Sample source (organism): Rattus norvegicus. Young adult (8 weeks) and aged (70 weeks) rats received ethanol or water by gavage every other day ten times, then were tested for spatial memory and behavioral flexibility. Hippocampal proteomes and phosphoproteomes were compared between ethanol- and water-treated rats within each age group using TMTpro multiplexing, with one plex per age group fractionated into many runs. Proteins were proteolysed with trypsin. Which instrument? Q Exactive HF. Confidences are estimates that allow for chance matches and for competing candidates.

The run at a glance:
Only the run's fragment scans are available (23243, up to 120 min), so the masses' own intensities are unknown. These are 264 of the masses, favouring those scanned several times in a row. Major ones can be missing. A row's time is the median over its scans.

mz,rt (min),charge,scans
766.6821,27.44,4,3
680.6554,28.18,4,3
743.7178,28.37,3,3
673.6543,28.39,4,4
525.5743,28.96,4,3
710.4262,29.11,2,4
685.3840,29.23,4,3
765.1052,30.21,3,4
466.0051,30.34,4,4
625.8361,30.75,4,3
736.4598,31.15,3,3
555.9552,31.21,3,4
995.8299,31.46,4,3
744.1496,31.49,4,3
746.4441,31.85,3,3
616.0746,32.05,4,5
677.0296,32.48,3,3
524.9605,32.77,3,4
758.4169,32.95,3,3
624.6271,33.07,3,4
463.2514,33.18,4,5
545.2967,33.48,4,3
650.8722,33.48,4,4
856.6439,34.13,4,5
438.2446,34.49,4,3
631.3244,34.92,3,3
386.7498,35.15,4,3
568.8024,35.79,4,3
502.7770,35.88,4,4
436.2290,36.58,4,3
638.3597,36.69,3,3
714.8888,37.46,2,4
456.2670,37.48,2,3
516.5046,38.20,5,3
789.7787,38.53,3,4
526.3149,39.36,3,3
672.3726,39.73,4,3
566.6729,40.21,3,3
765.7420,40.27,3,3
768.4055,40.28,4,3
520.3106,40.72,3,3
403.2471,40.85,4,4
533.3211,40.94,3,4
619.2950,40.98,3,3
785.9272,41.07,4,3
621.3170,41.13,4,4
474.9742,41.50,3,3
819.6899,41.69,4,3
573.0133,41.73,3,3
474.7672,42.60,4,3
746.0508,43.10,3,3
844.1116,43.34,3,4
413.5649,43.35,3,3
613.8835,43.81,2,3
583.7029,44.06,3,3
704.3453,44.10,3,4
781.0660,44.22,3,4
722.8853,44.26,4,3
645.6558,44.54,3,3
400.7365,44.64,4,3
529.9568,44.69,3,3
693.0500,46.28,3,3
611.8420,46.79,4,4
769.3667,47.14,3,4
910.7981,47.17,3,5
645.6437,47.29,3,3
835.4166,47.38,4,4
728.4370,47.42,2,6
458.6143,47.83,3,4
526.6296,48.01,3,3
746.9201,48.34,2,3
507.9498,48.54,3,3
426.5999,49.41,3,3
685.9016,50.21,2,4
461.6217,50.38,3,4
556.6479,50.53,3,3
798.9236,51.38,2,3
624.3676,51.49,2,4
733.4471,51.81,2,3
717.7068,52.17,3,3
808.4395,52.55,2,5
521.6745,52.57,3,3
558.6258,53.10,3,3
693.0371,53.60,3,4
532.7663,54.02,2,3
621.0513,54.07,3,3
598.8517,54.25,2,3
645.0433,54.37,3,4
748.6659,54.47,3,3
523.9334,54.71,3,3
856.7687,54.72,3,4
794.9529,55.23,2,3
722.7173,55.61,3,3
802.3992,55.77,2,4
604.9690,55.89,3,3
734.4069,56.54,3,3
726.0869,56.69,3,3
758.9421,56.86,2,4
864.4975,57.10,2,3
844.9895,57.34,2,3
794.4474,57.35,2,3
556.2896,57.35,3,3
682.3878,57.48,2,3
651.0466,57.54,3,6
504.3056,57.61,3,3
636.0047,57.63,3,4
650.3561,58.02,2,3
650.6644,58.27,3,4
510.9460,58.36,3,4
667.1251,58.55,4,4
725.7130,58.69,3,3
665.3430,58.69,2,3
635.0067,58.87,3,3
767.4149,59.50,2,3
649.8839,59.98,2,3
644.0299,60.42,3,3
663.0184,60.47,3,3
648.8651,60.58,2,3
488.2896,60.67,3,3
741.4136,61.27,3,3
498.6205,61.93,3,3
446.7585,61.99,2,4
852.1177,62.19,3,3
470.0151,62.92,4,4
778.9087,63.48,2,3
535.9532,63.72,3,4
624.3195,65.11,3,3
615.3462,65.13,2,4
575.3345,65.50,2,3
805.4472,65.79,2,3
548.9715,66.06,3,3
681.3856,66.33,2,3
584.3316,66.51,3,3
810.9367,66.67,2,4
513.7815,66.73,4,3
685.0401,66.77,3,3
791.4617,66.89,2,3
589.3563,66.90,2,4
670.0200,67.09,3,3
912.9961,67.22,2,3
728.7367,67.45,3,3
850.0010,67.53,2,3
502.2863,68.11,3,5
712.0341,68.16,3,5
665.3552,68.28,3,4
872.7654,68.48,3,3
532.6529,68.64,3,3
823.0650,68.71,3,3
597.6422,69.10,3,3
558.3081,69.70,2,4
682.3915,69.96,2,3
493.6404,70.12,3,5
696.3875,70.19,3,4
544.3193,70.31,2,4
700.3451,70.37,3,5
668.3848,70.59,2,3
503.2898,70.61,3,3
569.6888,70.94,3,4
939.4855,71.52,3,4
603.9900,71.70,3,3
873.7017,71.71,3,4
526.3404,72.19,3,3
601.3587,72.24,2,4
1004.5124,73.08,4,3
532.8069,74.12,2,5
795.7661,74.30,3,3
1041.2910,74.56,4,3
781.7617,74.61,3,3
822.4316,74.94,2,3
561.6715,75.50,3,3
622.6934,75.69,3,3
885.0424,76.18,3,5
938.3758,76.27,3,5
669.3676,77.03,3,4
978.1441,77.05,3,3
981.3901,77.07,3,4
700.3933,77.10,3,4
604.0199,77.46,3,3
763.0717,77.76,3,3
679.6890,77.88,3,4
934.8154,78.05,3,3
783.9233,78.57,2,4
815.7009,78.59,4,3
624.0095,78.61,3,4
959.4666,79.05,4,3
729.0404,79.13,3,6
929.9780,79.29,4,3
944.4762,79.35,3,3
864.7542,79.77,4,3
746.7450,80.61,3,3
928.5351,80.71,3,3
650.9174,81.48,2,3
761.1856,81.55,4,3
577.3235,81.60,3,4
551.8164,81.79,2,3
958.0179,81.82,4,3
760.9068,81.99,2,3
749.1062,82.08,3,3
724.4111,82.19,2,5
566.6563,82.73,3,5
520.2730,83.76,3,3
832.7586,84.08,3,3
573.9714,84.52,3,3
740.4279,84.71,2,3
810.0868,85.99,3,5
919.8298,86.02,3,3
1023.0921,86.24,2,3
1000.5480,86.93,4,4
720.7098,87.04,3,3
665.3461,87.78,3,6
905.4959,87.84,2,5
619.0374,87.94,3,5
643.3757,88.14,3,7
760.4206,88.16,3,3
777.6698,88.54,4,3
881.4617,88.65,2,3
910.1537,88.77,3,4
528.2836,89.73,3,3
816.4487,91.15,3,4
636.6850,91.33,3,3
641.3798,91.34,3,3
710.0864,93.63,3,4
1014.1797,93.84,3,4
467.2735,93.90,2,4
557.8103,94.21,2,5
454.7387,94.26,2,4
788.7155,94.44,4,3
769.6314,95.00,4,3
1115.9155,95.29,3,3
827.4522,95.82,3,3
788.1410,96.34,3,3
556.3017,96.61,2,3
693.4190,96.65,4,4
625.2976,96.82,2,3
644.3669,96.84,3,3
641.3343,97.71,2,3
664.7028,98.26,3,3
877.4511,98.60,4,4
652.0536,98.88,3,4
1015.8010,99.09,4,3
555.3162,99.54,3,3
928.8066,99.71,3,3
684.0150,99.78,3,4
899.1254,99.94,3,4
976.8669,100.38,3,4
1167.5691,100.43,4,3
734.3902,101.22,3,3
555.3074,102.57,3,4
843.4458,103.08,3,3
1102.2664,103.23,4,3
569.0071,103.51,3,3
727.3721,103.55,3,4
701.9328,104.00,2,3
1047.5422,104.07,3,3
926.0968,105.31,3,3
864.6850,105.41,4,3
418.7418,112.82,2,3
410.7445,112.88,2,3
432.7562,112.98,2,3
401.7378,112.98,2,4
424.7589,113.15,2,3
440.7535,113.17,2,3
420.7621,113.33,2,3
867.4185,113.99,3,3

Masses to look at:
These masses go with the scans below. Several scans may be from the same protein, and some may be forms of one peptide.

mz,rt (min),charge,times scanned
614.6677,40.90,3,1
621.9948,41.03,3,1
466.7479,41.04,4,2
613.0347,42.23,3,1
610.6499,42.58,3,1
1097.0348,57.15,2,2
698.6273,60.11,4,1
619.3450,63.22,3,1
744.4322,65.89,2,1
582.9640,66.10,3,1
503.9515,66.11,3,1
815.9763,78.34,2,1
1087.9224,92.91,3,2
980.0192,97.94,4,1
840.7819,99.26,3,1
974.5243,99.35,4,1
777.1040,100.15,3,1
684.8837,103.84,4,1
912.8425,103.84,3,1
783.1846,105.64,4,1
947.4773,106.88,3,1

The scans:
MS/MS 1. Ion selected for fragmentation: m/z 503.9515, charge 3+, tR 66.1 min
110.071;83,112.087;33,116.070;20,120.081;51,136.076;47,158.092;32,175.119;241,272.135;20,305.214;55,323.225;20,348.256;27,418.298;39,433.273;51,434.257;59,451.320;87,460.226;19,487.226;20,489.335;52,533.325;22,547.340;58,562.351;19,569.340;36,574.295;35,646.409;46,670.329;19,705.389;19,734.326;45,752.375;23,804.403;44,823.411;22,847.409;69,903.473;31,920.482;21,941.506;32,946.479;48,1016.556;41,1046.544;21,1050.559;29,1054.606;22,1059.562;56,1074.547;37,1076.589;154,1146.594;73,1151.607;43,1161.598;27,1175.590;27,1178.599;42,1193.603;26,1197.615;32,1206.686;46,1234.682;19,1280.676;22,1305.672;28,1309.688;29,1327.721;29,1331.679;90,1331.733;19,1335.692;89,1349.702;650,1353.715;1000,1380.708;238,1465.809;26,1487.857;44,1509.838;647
Matched peaks: none
Sequence: unidentified

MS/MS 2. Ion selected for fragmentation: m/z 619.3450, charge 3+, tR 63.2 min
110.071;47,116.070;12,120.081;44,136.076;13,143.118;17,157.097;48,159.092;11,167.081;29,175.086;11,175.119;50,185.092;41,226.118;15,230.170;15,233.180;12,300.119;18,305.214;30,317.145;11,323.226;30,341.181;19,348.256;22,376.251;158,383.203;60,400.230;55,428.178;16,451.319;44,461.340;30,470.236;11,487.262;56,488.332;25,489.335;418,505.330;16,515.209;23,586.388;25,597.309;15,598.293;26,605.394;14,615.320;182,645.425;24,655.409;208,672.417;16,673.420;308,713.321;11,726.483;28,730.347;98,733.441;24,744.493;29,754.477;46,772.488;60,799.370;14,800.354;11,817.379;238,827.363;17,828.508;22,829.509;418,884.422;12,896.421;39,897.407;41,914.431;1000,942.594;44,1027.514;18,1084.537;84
Matched peaks:
157.10 int. VG
167.08 int. PS-H2O
175.12 y1
185.09 int. PS
226.12 int. PQ
300.12 int. PSD
305.21 whole tag
341.18 int. PSVG
348.26 a1
376.25 b1
383.20 y3-NH3
400.23 y3
428.18 int. PSDQ
461.34 a2
470.24 y4-NH3
487.26 y4
489.34 b2
515.21 int. PSDQS
586.39 b3
597.31 y5-H2O
598.29 y5-NH3
615.32 y5
645.43 a4
655.41 b4-H2O
673.42 b4
713.32 y6-NH3
730.35 y6
744.49 a5
754.48 b5-H2O
772.49 b5
799.37 y7-H2O
800.35 y7-NH3
817.38 y7
829.51 b6
896.42 y8-H2O
897.41 y8-NH3
914.43 y8
942.59 b7
1027.51 y9
1084.54 y10
Sequence: [TMTpro]-ALPSVGLPSDQSPQR (prob. 0.99)
From: Anion exchange protein 3 (Slc4a3, P23348)

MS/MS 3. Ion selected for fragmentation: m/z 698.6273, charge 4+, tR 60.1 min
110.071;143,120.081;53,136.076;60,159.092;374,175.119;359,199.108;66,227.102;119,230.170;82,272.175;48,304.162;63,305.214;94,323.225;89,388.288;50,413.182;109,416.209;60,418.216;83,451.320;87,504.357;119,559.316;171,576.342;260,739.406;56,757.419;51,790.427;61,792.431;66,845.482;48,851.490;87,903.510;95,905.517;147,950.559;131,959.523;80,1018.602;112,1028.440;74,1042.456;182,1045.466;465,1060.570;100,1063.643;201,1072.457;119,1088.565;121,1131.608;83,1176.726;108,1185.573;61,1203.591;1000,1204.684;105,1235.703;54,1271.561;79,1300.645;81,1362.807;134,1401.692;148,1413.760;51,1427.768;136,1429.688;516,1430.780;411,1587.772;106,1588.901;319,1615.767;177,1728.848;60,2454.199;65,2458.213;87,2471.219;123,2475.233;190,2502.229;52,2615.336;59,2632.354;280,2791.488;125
Matched peaks:
159.09 imm. W
175.12 y1
199.11 int. PT
227.10 int. PE
305.21 whole tag
413.18 int. PEW
559.32 b2-NH3
576.34 b2
757.42 b4-NH3
845.48 b5
851.49 y4
950.56 y5
959.52 b6
1060.57 a7
1063.64 y6
1088.57 b7
1176.73 y7
1185.57 b8-H2O
1203.59 b8
1300.65 b9
1362.81 y8
1401.69 a10
1429.69 b10
1587.77 a11
1588.90 y10
1615.77 b11
1728.85 b12
2791.49 p
Sequence: [TMTpro]-RDPTANEDPEWILVEK[TMTpro]DR (prob. 0.99)
From: Reticulocalbin-2 (Rcn2, Q62703)

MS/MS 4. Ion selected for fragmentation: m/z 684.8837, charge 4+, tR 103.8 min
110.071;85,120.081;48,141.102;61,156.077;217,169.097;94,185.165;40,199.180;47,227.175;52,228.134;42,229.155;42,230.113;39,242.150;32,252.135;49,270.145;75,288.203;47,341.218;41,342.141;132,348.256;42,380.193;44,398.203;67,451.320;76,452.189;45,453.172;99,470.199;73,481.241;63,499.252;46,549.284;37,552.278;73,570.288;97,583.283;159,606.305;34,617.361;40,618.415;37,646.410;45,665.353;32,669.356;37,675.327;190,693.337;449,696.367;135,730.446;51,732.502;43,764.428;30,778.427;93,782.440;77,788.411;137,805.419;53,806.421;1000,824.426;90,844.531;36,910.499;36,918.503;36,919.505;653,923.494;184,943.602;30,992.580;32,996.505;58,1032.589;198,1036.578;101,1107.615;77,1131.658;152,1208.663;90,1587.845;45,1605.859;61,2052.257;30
Matched peaks:
110.07 imm. H
141.10 int. PA-CO
156.08 y1
169.10 int. PA
199.18 int. II-CO
227.18 int. II
228.13 int. VQ
230.11 int. TQ
242.15 int. QL
252.14 int. PAT-H2O
270.15 int. PAT
341.22 int. IVQ
342.14 y3
398.20 int. PATQ
452.19 y4-H2O
453.17 y4-NH3
470.20 y4
499.25 int. PATQT
549.28 b2
570.29 int. PATQTA
583.28 y5
606.31 b3
675.33 b4-H2O
693.34 b4
696.37 y6
778.43 a5
788.41 b5-H2O
806.42 b5
824.43 y7
919.51 b6
923.49 y8
1032.59 b7
1036.58 y9
1107.62 y10
1131.66 b8
1208.66 y11
1587.85 y15-H2O
1605.86 y15
Sequence: [TMTpro]-EDGSIIIVPATQTAIVQLLQGEH (prob. 0.99)
From: WD repeat-containing protein 7 (Wdr7, Q9ERH3)

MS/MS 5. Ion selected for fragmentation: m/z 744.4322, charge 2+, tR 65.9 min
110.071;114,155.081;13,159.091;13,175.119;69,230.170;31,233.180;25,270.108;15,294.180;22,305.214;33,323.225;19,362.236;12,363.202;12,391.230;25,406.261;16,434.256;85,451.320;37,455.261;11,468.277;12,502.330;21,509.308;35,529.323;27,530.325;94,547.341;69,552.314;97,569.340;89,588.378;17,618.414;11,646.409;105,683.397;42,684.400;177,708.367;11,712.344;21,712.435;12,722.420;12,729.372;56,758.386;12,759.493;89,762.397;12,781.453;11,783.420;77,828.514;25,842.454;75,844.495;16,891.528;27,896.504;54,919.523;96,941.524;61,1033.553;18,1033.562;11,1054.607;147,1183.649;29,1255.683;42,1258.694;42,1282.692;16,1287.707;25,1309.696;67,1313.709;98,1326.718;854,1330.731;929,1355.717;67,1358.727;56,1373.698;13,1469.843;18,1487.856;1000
Matched peaks:
175.12 y1
294.18 int. PPV
305.21 whole tag
406.26 a1
434.26 b1
455.26 y4-NH3
547.34 b2
552.31 y5-NH3
569.34 y5
618.41 a3
646.41 b3
712.34 y6-NH3
729.37 y6
759.49 b4
842.45 y7
891.53 a5
919.52 b5
941.52 y8
1054.61 y9
1487.86 p
Sequence: [TMTpro]-ELVIC[Carbamidomethyl]PPVTR (prob. 0.99)
From: WD repeat-containing protein 7 (Wdr7, Q9ERH3)

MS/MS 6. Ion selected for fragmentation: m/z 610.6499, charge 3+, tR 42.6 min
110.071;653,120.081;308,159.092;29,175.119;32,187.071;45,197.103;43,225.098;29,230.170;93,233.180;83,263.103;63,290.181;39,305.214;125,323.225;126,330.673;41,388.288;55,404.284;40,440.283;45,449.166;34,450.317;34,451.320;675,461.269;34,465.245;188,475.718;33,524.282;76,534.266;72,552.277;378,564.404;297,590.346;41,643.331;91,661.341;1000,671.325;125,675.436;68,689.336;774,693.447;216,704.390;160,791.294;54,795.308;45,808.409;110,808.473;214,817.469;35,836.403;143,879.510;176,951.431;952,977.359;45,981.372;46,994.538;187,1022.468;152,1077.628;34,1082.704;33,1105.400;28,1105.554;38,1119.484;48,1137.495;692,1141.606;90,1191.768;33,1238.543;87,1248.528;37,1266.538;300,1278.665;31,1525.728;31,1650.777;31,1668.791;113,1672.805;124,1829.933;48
Matched peaks:
110.07 imm. H
120.08 imm. F
187.07 int. DA
197.10 int. SH-CO
225.10 int. SH
263.10 int. FD
305.21 whole tag
449.17 int. FDAD
451.32 y1
465.25 b1
524.28 a2
534.27 b2-H2O
552.28 b2
564.40 y2
661.34 a3
671.33 b3-H2O
675.44 y3-H2O
689.34 b3
693.45 y3
808.41 a4
808.47 y4
836.40 b4
879.51 y5
951.43 b5
994.54 y6
1022.47 b6
1119.48 b7-H2O
1137.50 b7
1141.61 y7
1238.54 a8
1248.53 b8-H2O
1266.54 b8
1278.67 y8
1829.93 p
Sequence: [TMTpro]-C[Carbamidomethyl]SHFDADEIK[TMTpro] (prob. 0.99)
From: Calcineurin subunit B type 1 (Ppp3r1, P63100)

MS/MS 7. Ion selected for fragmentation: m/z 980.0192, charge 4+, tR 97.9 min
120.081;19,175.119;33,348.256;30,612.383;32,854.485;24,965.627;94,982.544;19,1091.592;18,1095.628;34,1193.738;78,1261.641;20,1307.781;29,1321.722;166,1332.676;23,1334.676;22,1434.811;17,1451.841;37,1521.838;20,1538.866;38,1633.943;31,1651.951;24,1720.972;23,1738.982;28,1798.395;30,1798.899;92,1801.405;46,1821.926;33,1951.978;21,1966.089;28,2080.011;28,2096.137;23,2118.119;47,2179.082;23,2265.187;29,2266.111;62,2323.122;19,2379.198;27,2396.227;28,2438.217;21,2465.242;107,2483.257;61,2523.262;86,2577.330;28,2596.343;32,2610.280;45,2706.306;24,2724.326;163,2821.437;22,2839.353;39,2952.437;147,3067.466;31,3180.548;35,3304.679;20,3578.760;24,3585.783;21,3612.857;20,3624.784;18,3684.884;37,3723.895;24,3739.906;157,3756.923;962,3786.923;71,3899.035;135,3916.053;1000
Matched peaks:
120.08 imm. F
175.12 y1
612.38 y5
854.49 y7
965.63 b3
982.54 y8
1095.63 y9
1193.74 b5
1307.78 b6
1321.72 y11
1434.81 y12
1451.84 b8
1521.84 y13
1538.87 b9
1633.94 b10-H2O
1651.95 b10
1720.97 b11-H2O
1738.98 b11
2080.01 y17
2118.12 b14
2179.08 y18
2265.19 b15
2266.11 y19
2379.20 y20
2396.23 b16
2465.24 b17-H2O
2483.26 b17
2523.26 y22
2596.34 b18
2610.28 y23
2706.31 y24-H2O
2724.33 y24
2839.35 y25
2952.44 y26
3067.47 y27
3180.55 y28
Sequence: [TMTpro]-K[TMTpro]LDLDNSGSLSVEEFMSLPELQQNPLVQR with a sodium ion in place of a proton (+21.982 Da) (unlocalised) (prob. 0.90)
From: Calcineurin subunit B type 1 (Ppp3r1, P63100)

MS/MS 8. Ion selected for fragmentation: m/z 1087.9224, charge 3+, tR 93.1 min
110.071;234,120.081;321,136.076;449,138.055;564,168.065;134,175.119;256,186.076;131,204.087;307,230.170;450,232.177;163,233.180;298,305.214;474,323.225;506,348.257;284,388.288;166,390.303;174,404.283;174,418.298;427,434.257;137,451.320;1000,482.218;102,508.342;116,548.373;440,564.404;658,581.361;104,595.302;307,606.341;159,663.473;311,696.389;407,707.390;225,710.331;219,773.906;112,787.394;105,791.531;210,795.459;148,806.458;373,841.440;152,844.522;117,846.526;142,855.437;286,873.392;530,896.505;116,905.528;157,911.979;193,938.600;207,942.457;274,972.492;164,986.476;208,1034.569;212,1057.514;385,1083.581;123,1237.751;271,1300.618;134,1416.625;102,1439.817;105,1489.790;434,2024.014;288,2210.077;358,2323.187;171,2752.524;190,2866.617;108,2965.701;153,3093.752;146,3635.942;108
Matched peaks:
120.08 imm. F
136.08 imm. Y
305.21 whole tag
390.30 a1
418.30 b1
451.32 y1
564.40 y2
581.36 b2
663.47 y3
696.39 b3
773.91 b8²⁺
791.53 y4
855.44 b9²⁺
911.98 b10²⁺
938.60 y5
942.46 b5
1237.75 y8
1439.82 y10
1489.79 b7
Sequence: [TMTpro]-IYDMDK[TMTpro]DGYISN[Deamidated]GELFQVLK[TMTpro] (prob. 0.95)
From: Calcineurin subunit B type 1 (Ppp3r1, P63100)

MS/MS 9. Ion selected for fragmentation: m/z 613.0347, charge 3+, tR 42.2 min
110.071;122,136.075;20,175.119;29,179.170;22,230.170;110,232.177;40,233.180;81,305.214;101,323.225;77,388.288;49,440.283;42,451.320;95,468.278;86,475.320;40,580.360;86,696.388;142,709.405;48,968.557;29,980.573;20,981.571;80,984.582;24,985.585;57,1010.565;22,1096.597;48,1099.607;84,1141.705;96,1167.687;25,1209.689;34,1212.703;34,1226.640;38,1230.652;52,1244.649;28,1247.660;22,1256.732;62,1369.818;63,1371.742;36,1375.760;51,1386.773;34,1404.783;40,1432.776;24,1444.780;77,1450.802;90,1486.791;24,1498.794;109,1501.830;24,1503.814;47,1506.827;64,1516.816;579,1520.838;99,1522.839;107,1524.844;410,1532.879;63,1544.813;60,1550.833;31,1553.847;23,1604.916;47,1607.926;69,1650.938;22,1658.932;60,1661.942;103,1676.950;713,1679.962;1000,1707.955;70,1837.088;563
Matched peaks:
136.08 imm. Y
305.21 whole tag
440.28 a1
451.32 y1
468.28 b1
580.36 y2
696.39 b3
709.41 y3
1141.71 y4
1256.73 y5
1369.82 y6
1386.77 b6
1837.09 p
Sequence: [TMTpro]-YLDK[TMTpro]EEK[TMTpro] (prob. 0.90)
From: Serine palmitoyltransferase 1 (Sptlc1, D4A2H2)

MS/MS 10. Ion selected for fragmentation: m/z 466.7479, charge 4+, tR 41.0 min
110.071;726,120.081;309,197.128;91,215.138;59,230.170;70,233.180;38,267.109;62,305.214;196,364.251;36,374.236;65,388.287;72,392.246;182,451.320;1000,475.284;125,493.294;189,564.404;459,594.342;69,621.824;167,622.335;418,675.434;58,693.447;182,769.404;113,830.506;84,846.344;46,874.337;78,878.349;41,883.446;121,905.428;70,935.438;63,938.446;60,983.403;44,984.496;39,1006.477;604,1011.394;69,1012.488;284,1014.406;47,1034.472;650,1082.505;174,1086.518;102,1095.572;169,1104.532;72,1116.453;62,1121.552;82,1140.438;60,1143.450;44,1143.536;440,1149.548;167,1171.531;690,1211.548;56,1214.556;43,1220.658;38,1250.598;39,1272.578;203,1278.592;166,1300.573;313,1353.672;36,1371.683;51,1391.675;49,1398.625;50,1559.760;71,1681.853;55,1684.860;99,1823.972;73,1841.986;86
Matched peaks:
110.07 imm. H
120.08 imm. F
267.11 int. HE
305.21 whole tag
364.25 a1
392.25 b1
451.32 y1
475.28 b2-H2O
493.29 b2
564.40 y2
594.34 a3
621.82 y7²⁺
622.34 b3
675.43 y3-H2O
693.45 y3
769.40 b4
830.51 y4
883.45 b5
1006.48 a6
1034.47 b6
1095.57 y6
1143.54 a7
1171.53 b7
1272.58 a8
1300.57 b8
1353.67 y8-H2O
1371.68 y8
Sequence: [TMTpro]-STEFNEHELK[TMTpro] plus a sodium ion in place of a proton (+21.982 Da), site not determined (prob. 0.90)
From: Visinin-like protein 1 (Vsnl1, P62762)

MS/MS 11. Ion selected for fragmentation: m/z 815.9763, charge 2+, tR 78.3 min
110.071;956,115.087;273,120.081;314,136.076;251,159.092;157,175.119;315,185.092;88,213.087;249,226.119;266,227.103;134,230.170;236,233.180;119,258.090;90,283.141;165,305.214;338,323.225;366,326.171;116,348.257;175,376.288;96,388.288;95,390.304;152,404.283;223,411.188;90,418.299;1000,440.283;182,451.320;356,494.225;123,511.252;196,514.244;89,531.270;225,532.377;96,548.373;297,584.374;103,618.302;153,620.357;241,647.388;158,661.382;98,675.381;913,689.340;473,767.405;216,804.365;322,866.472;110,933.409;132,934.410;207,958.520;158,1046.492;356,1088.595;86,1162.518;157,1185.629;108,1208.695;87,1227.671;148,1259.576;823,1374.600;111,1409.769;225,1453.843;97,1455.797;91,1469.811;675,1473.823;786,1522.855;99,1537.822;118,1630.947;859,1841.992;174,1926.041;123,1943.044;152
Matched peaks:
175.12 y1
305.21 whole tag
376.29 a1
404.28 b1
661.38 b3
1227.67 y10
1630.95 p
Sequence: [TMTpro]-VQEILENVQVR (prob. 0.55)
From: Uncharacterized protein RGD1310509_predicted (Ccp110, A6I8I5), if the peptide is right
Likely interfering peptide: [TMTpro]-LPC[Carbamidomethyl]PQGLDPDIEDASPVC[Carbamidomethyl]R (3+, m/z 815.07): y4 531.27, y5 618.30, b3 675.38, y6 689.34, y7 804.37, y8 933.41, y9 1046.49, b8 1185.63

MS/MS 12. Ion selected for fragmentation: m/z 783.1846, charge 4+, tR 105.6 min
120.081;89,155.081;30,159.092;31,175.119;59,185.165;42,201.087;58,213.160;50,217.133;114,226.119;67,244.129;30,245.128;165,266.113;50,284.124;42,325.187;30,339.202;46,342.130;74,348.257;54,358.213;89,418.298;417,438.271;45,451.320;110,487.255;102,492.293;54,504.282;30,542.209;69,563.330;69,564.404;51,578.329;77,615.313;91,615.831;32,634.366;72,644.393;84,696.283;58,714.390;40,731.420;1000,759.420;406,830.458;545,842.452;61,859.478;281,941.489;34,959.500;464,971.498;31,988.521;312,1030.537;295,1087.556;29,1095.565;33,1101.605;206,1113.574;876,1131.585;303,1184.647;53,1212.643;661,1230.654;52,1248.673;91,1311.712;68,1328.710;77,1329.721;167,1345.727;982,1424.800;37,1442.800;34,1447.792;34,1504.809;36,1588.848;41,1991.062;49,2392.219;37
Matched peaks:
120.08 imm. F
175.12 y1
185.17 int. VL-CO
201.09 int. AE
213.16 int. VL
217.13 int. PF-CO
226.12 int. QP
244.13 int. VGS
245.13 int. PF
342.13 int. PED
358.21 int. PFL
418.30 b1
487.26 int. PFLE
492.29 y4
542.21 int. PEDAE
563.33 y5
615.31 int. PFLEQ
615.83 y11-H2O²⁺
634.37 y6
644.39 b3
714.39 y7-NH3
731.42 y7
759.42 b4
830.46 b5
842.45 y8-NH3
859.48 y8
941.49 b6-H2O
959.50 b6
971.50 y9-NH3
988.52 y9
1030.54 b7
1101.61 y10
1113.57 b8-H2O
1131.59 b8
1212.64 b9-H2O
1230.65 b9
1248.67 y11
1311.71 b10-H2O
1328.71 y12-NH3
1329.72 b10
1345.73 y12
1424.80 b11-H2O
1442.80 b11
1588.85 y15
Sequence: [TMTpro]-IPEDAEATVVLVGSVPFLEQPAAAFVR (prob. 0.99)
From: Anion exchange protein 3 (Slc4a3, P23348)

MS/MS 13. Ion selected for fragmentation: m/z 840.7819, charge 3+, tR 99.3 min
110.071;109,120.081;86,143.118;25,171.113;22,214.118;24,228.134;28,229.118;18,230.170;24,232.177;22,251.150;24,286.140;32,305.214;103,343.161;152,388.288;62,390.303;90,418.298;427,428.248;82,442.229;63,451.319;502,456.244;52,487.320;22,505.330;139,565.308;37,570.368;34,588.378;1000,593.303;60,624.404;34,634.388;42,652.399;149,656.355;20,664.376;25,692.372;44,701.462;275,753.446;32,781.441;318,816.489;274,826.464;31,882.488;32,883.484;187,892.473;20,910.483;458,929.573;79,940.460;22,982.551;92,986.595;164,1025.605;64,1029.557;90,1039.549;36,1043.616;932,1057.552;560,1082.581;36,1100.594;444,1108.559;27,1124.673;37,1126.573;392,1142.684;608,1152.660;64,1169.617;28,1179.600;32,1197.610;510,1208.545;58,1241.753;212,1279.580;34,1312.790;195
Matched peaks:
110.07 imm. H
120.08 imm. F
143.12 int. AV-CO
171.11 int. AV
214.12 int. VGG
228.13 int. GGL
229.12 int. LD
251.15 int. IH
286.14 int. GLD
305.21 whole tag
343.16 int. GGLD
390.30 a1
418.30 b1
451.32 y1
487.32 b2-H2O
505.33 b2
570.37 y2-H2O
588.38 y2
624.40 a3
634.39 b3-H2O
652.40 b3
701.46 y3
753.45 a4
781.44 b4
816.49 y4
882.49 a5
892.47 b5-H2O
910.48 b5
929.57 y5
986.60 y6
1025.61 y7-H2O
1029.56 a6
1039.55 b6-H2O
1043.62 y7
1057.55 b6
1124.67 y8-H2O
1142.68 y8
1208.55 b7
1241.75 y9
1279.58 b8
1312.79 y10
Sequence: [TMTpro]-ISFEEFC[Trioxidation]AVVGGLDIHK[TMTpro] (prob. 0.90)
From: Calcineurin subunit B type 1 (Ppp3r1, P63100)

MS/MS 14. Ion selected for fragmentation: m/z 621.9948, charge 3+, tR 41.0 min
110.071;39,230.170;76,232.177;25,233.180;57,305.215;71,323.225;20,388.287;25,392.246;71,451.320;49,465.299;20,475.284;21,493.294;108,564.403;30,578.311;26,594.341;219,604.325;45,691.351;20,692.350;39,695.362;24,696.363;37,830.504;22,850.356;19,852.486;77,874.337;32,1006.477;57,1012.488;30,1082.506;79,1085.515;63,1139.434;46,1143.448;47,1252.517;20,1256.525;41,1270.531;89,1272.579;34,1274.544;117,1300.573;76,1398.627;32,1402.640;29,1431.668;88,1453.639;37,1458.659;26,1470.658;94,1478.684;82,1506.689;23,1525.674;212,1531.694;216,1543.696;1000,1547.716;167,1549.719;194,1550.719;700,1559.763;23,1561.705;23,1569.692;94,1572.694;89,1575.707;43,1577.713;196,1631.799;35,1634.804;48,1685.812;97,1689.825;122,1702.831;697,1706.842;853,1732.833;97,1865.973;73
Matched peaks:
110.07 imm. H
305.22 whole tag
392.25 b1
451.32 y1
465.30 a2
475.28 b2-H2O
493.29 b2
564.40 y2
594.34 a3
604.33 b3-H2O
852.49 y4
1012.49 b6
1272.58 a8
1300.57 b8
Sequence: [TMTpro]-STEFNEHELK[TMTpro] with a sodium ion in place of a proton (+21.982 Da) (unlocalised) (prob. 0.40)
From: Visinin-like protein 1 (Vsnl1, P62762), if the peptide is right

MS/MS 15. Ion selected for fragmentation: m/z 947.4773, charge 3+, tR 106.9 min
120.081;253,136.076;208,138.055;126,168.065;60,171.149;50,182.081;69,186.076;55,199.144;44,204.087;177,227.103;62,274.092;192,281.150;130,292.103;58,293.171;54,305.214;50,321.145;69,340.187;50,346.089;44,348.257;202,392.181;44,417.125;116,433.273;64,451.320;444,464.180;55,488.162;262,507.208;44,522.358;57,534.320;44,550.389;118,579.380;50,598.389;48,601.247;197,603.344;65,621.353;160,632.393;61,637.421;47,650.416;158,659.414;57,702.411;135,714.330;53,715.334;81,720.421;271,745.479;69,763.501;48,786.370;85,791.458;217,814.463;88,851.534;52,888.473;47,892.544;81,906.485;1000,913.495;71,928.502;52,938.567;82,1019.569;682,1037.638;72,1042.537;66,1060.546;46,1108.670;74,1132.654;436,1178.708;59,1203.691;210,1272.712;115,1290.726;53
Matched peaks:
120.08 imm. F
136.08 imm. Y
171.15 int. VV-CO
182.08 y1
199.14 int. VV
281.15 y2
305.21 whole tag
392.18 int. DYL
433.27 b1
464.18 int. SFND
534.32 b2
603.34 b3-H2O
621.35 b3
702.41 b4-H2O
720.42 b4
791.46 b5
888.47 b6-H2O
906.49 b6
1019.57 b7
1132.65 b8
1203.69 b9
1272.71 b10-H2O
1290.73 b10
Sequence: [TMTpro]-QTSVADLLASFNDQSTSDYLVVY (prob. 0.99)
From: Ubiquitin thioesterase OTUB1 (Otub1, B2RYG6)

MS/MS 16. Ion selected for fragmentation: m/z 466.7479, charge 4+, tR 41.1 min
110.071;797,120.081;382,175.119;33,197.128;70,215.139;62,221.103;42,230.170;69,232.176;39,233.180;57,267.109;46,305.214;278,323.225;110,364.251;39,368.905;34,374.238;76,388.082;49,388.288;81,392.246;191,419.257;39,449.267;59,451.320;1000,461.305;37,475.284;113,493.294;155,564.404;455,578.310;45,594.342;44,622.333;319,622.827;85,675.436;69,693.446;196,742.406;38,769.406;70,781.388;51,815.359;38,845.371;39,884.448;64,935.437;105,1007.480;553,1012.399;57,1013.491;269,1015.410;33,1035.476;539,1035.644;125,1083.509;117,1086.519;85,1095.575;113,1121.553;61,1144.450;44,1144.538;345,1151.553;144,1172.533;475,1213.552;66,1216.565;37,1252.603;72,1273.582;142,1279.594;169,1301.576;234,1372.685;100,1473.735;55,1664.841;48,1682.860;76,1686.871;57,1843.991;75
Same precursor as scan 10 and at about the same time. The peaks in common include that scan's b1, b2, b3, b4, y1, y2, y3 and y6.
Matched peaks:
110.07 imm. H
120.08 imm. F
267.11 int. HE
305.21 whole tag
364.25 a1
392.25 b1
451.32 y1
475.28 b2-H2O
493.29 b2
564.40 y2
594.34 a3
622.33 b3
675.44 y3-H2O
693.45 y3
769.41 b4
1095.58 y6
Sequence: [TMTpro]-STEFNEHELK[TMTpro] + a sodium ion in place of a proton (+21.982 Da) (site open) (prob. 0.90)
From: Visinin-like protein 1 (Vsnl1, P62762)

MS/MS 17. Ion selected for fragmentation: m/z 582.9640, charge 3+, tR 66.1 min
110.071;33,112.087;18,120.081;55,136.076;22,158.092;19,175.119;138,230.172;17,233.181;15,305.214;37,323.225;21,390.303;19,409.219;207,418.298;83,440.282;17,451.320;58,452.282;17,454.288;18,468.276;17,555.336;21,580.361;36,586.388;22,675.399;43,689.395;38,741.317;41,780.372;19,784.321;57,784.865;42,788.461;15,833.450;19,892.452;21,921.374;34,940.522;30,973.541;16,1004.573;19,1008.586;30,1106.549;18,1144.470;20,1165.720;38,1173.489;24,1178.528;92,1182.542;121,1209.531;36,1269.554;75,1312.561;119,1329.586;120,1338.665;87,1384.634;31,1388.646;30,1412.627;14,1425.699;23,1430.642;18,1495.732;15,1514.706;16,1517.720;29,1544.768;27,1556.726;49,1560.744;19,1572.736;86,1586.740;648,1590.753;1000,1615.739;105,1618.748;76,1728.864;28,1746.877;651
Matched peaks:
112.09 imm. R-NH3
120.08 imm. F
158.09 y1-NH3
175.12 y1
305.21 whole tag
390.30 a1
409.22 y3
418.30 b1
586.39 b3
784.32 y7-NH3
833.45 b5
1144.47 y10-NH3
1312.56 y12-NH3
1329.59 y12
1338.67 b10
1425.70 b11
1746.88 p
Sequence: [TMTpro]-LPASC[Carbamidomethyl]LPASDSFR and a sodium ion in place of a proton (+21.982 Da), position not fixed by the fragments (prob. 0.90)
From: WD repeat-containing protein 7 (Wdr7, Q9ERH3)

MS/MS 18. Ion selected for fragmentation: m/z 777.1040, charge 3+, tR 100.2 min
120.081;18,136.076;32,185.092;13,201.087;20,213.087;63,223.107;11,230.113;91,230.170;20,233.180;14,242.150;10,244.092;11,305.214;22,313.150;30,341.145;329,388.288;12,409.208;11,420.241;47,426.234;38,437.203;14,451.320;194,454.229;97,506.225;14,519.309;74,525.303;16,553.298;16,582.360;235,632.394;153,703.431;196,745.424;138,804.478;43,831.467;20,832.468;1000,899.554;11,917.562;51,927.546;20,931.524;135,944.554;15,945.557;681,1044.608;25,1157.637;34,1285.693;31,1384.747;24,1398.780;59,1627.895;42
Matched peaks:
136.08 imm. Y
185.09 int. PD-CO
201.09 int. AE
213.09 int. PD
242.15 int. QL
244.09 int. DQ
305.21 whole tag
341.15 int. PDQ
420.24 b1
451.32 y1
454.23 int. IPDQ
519.31 b2
553.30 int. PDQLV
582.36 y2
632.39 b3
703.43 b4
745.42 y3
804.48 a5
832.47 b5
917.56 a6
927.55 b6-H2O
931.52 y5
945.56 b6
1044.61 y6
1157.64 b8
1285.69 b9
1384.75 y9
1398.78 b10
Sequence: [TMTpro]-DVLAEIPDQLVSYMK[TMTpro] (prob. 0.99)
From: Copine-5 (Cpne5, A0A8I6A0U5)

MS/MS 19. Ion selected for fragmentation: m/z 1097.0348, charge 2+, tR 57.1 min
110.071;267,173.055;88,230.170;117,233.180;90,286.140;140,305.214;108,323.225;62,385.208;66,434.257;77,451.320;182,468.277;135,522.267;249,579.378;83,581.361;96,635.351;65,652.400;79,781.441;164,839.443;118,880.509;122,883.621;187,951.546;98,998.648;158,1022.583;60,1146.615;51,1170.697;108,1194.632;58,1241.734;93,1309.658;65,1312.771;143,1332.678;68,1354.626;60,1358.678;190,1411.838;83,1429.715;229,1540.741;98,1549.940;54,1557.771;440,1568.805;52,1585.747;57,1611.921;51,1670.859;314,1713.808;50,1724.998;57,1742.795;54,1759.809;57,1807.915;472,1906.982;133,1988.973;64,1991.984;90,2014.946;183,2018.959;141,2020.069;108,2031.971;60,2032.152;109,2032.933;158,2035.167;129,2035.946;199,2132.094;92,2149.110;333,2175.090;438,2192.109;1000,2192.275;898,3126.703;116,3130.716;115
Matched peaks:
305.21 whole tag
434.26 b1
451.32 y1
839.44 y4
1354.63 b8
1742.80 y11-NH3
1759.81 y11
Sequence: [TMTpro]-EFC[Carbamidomethyl]QQEVEPMC[Carbamidomethyl]K[TMTpro] (prob. 0.90)
From: Ubiquitin thioesterase OTUB1 (Otub1, B2RYG6)

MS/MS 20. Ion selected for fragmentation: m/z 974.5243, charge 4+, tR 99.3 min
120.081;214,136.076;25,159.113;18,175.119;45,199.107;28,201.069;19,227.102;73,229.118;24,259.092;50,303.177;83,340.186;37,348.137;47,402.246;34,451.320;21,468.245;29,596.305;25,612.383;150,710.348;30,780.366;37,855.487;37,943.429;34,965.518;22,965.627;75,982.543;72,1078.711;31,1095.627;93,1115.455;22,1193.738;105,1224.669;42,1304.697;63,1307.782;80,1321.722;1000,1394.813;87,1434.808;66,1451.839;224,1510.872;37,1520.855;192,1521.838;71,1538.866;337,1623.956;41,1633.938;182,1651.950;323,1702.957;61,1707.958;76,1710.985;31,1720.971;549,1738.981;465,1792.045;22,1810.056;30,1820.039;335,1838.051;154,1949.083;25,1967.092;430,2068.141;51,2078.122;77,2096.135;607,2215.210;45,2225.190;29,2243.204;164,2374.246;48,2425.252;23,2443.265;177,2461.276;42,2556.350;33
Relative to scan 7, the neutral mass is about 21.98 Da lighter. Shared peaks include scan 7's b11, y1, y5, y8, y9, y11, y12 and y13. Moved by the same mass: that scan's b14 to 2096.14, b15 to 2243.20, b16 to 2374.25, b17 to 2461.28.
Matched peaks:
120.08 imm. F
175.12 y1
199.11 int. PE-CO
227.10 int. PE
229.12 int. LD
259.09 int. EE
303.18 y2
340.19 int. LPE
402.25 y3
468.25 int. PELQ
596.31 int. PELQQ
612.38 y5
710.35 int. PELQQN
965.52 y8-NH3
965.63 b3
982.54 y8
1078.71 b4
1095.63 y9
1193.74 b5
1224.67 y10
1304.70 y11-NH3
1307.78 b6
1321.72 y11
1394.81 b7
1434.81 y12
1451.84 b8
1510.87 a9
1520.86 b9-H2O
1521.84 y13
1538.87 b9
1623.96 a10
1633.94 b10-H2O
1651.95 b10
1710.99 a11
1720.97 b11-H2O
1738.98 b11
1810.06 a12
1820.04 b12-H2O
1838.05 b12
1949.08 b13-H2O
1967.09 b13
2068.14 a14
2078.12 b14-H2O
2096.14 b14
2215.21 a15
2225.19 b15-H2O
2243.20 b15
2374.25 b16
2443.27 b17-H2O
2461.28 b17
2556.35 b18-H2O
Sequence: [TMTpro]-K[TMTpro]LDLDNSGSLSVEEFMSLPELQQNPLVQR (prob. 0.99)
From: Calcineurin subunit B type 1 (Ppp3r1, P63100)

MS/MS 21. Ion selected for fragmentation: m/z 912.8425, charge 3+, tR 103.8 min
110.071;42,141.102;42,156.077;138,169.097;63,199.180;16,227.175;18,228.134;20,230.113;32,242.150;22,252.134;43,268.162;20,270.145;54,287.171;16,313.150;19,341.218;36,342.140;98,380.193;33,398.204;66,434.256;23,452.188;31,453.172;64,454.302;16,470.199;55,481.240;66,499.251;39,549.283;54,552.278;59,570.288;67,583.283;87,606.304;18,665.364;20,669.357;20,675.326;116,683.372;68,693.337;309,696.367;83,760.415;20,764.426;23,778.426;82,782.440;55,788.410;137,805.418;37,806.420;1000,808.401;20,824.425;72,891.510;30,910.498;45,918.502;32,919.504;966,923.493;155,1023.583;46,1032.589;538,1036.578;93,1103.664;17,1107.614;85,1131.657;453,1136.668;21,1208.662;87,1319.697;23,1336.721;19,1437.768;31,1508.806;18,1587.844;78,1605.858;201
The same neutral mass as scan 4, at another charge and at about the same time. Recurring here: scan 4's y5, y6, y7, y8, y9, y10, y11 and y15.
Matched peaks:
110.07 imm. H
141.10 int. PA-CO
156.08 y1
169.10 int. PA
199.18 int. II-CO
227.18 int. II
228.13 int. VQ
230.11 int. TQ
242.15 int. QL
252.13 int. PAT-H2O
270.15 int. PAT
341.22 int. IVQ
342.14 y3
398.20 int. PATQ
434.26 b1
452.19 y4-H2O
453.17 y4-NH3
454.30 int. IVQL
470.20 y4
499.25 int. PATQT
549.28 b2
570.29 int. PATQTA
583.28 y5
606.30 b3
675.33 b4-H2O
693.34 b4
696.37 y6
778.43 a5
788.41 b5-H2O
806.42 b5
824.43 y7
891.51 a6
919.50 b6
923.49 y8
1032.59 b7
1036.58 y9
1103.66 a8
1107.61 y10
1131.66 b8
1208.66 y11
1319.70 y12-NH3
1336.72 y12
1437.77 y13
1508.81 y14
1587.84 y15-H2O
1605.86 y15
Sequence: [TMTpro]-EDGSIIIVPATQTAIVQLLQGEH (prob. 0.99)
From: WD repeat-containing protein 7 (Wdr7, Q9ERH3)

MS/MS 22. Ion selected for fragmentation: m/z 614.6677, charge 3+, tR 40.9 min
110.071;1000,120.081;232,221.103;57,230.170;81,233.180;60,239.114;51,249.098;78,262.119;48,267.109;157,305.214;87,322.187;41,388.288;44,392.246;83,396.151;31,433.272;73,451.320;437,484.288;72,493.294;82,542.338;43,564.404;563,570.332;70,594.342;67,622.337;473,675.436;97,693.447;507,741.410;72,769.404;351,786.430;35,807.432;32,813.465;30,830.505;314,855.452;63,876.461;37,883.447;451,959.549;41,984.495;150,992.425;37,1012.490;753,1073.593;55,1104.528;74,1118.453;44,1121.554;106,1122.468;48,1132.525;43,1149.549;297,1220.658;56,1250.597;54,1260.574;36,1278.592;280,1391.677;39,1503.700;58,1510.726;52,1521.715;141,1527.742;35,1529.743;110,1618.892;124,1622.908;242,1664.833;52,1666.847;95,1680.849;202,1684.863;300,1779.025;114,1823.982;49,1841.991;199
Relative to scan 10, this peptide measures about 21.98 Da lighter. Recurring here: scan 10's b2, b3, b4, b5, y1, y2, y3 and y4. Moved by the same mass: scan 10's b6 to 1012.49, b7 to 1149.55, b8 to 1278.59, y6 to 1073.59.
Matched peaks:
110.07 imm. H
120.08 imm. F
239.11 int. EH-CO
249.10 int. EH-H2O
262.12 int. FN
267.11 int. EH
305.21 whole tag
392.25 b1
396.15 int. EHE
451.32 y1
493.29 b2
564.40 y2
594.34 a3
622.34 b3
675.44 y3-H2O
693.45 y3
741.41 a4
769.40 b4
830.51 y4
855.45 a5
883.45 b5
959.55 y5
984.50 a6
1012.49 b6
1073.59 y6
1121.55 a7
1132.53 b7-NH3
1149.55 b7
1220.66 y7
1250.60 a8
1260.57 b8-H2O
1278.59 b8
1391.68 b9
1841.99 p
Sequence: [TMTpro]-STEFNEHELK[TMTpro] (prob. 0.99)
From: Visinin-like protein 1 (Vsnl1, P62762)

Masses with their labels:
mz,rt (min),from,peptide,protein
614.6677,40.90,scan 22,[TMTpro]-STEFNEHELK[TMTpro],Vsnl1
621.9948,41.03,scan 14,[TMTpro]-STEFNEHELK[TMTpro] with a sodium ion in place of a proton (+21.982 Da) (unlocalised) (only a guess),"Vsnl1, if the peptide is right"
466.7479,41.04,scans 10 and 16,"[TMTpro]-STEFNEHELK[TMTpro] plus a sodium ion in place of a proton (+21.982 Da), site not determined",Vsnl1
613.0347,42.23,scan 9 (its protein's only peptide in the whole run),[TMTpro]-YLDK[TMTpro]EEK[TMTpro],Sptlc1 (rests on one peptide)
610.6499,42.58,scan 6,[TMTpro]-C[Carbamidomethyl]SHFDADEIK[TMTpro],Ppp3r1
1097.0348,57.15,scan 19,[TMTpro]-EFC[Carbamidomethyl]QQEVEPMC[Carbamidomethyl]K[TMTpro],Otub1
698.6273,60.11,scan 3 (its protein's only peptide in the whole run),[TMTpro]-RDPTANEDPEWILVEK[TMTpro]DR,Rcn2 (rests on one peptide)
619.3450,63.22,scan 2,[TMTpro]-ALPSVGLPSDQSPQR,Slc4a3
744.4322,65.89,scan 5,[TMTpro]-ELVIC[Carbamidomethyl]PPVTR,Wdr7
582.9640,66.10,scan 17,"[TMTpro]-LPASC[Carbamidomethyl]LPASDSFR and a sodium ion in place of a proton (+21.982 Da), position not fixed by the fragments",Wdr7
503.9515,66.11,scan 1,not assigned,-
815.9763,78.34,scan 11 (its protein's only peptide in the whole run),[TMTpro]-VQEILENVQVR (uncertain),"Ccp110, if the peptide is right (rests on one peptide)"
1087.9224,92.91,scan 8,[TMTpro]-IYDMDK[TMTpro]DGYISN[Deamidated]GELFQVLK[TMTpro],Ppp3r1
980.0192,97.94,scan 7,"[TMTpro]-K[TMTpro]LDLDNSGSLSVEEFMSLPELQQNPLVQR plus a sodium ion in place of a proton (+21.982 Da), site not determined",Ppp3r1
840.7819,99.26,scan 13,[TMTpro]-ISFEEFC[Trioxidation]AVVGGLDIHK[TMTpro],Ppp3r1
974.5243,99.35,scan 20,[TMTpro]-K[TMTpro]LDLDNSGSLSVEEFMSLPELQQNPLVQR,Ppp3r1
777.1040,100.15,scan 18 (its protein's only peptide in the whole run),[TMTpro]-DVLAEIPDQLVSYMK[TMTpro],Cpne5 (rests on one peptide)
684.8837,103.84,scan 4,[TMTpro]-EDGSIIIVPATQTAIVQLLQGEH,Wdr7
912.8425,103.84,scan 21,[TMTpro]-EDGSIIIVPATQTAIVQLLQGEH,Wdr7
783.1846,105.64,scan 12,[TMTpro]-IPEDAEATVVLVGSVPFLEQPAAAFVR,Slc4a3
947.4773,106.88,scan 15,[TMTpro]-QTSVADLLASFNDQSTSDYLVVY,Otub1

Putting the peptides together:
- Scans 2 and 12: 2 peptides of Anion exchange protein 3 (Slc4a3, P23348). These scans cover residues 187-201 and 508-534 of its 1227 residues.
- Scans 4, 5, 17 and 21: 3 peptides of WD repeat-containing protein 7 (Wdr7, Q9ERH3). These scans cover residues 285-297, 322-331 and 426-448 of its 1488 residues.
- Scans 6, 7, 8, 13 and 20: 4 peptides of Calcineurin subunit B type 1 (Ppp3r1, P63100). These scans cover residues 12-21, 29-57, 98-117 and 148-164 of its 170 residues.
- Scans 15 and 19: 2 peptides of Ubiquitin thioesterase OTUB1 (Otub1, B2RYG6). These scans cover residues 152-174 and 202-213 of its 271 residues.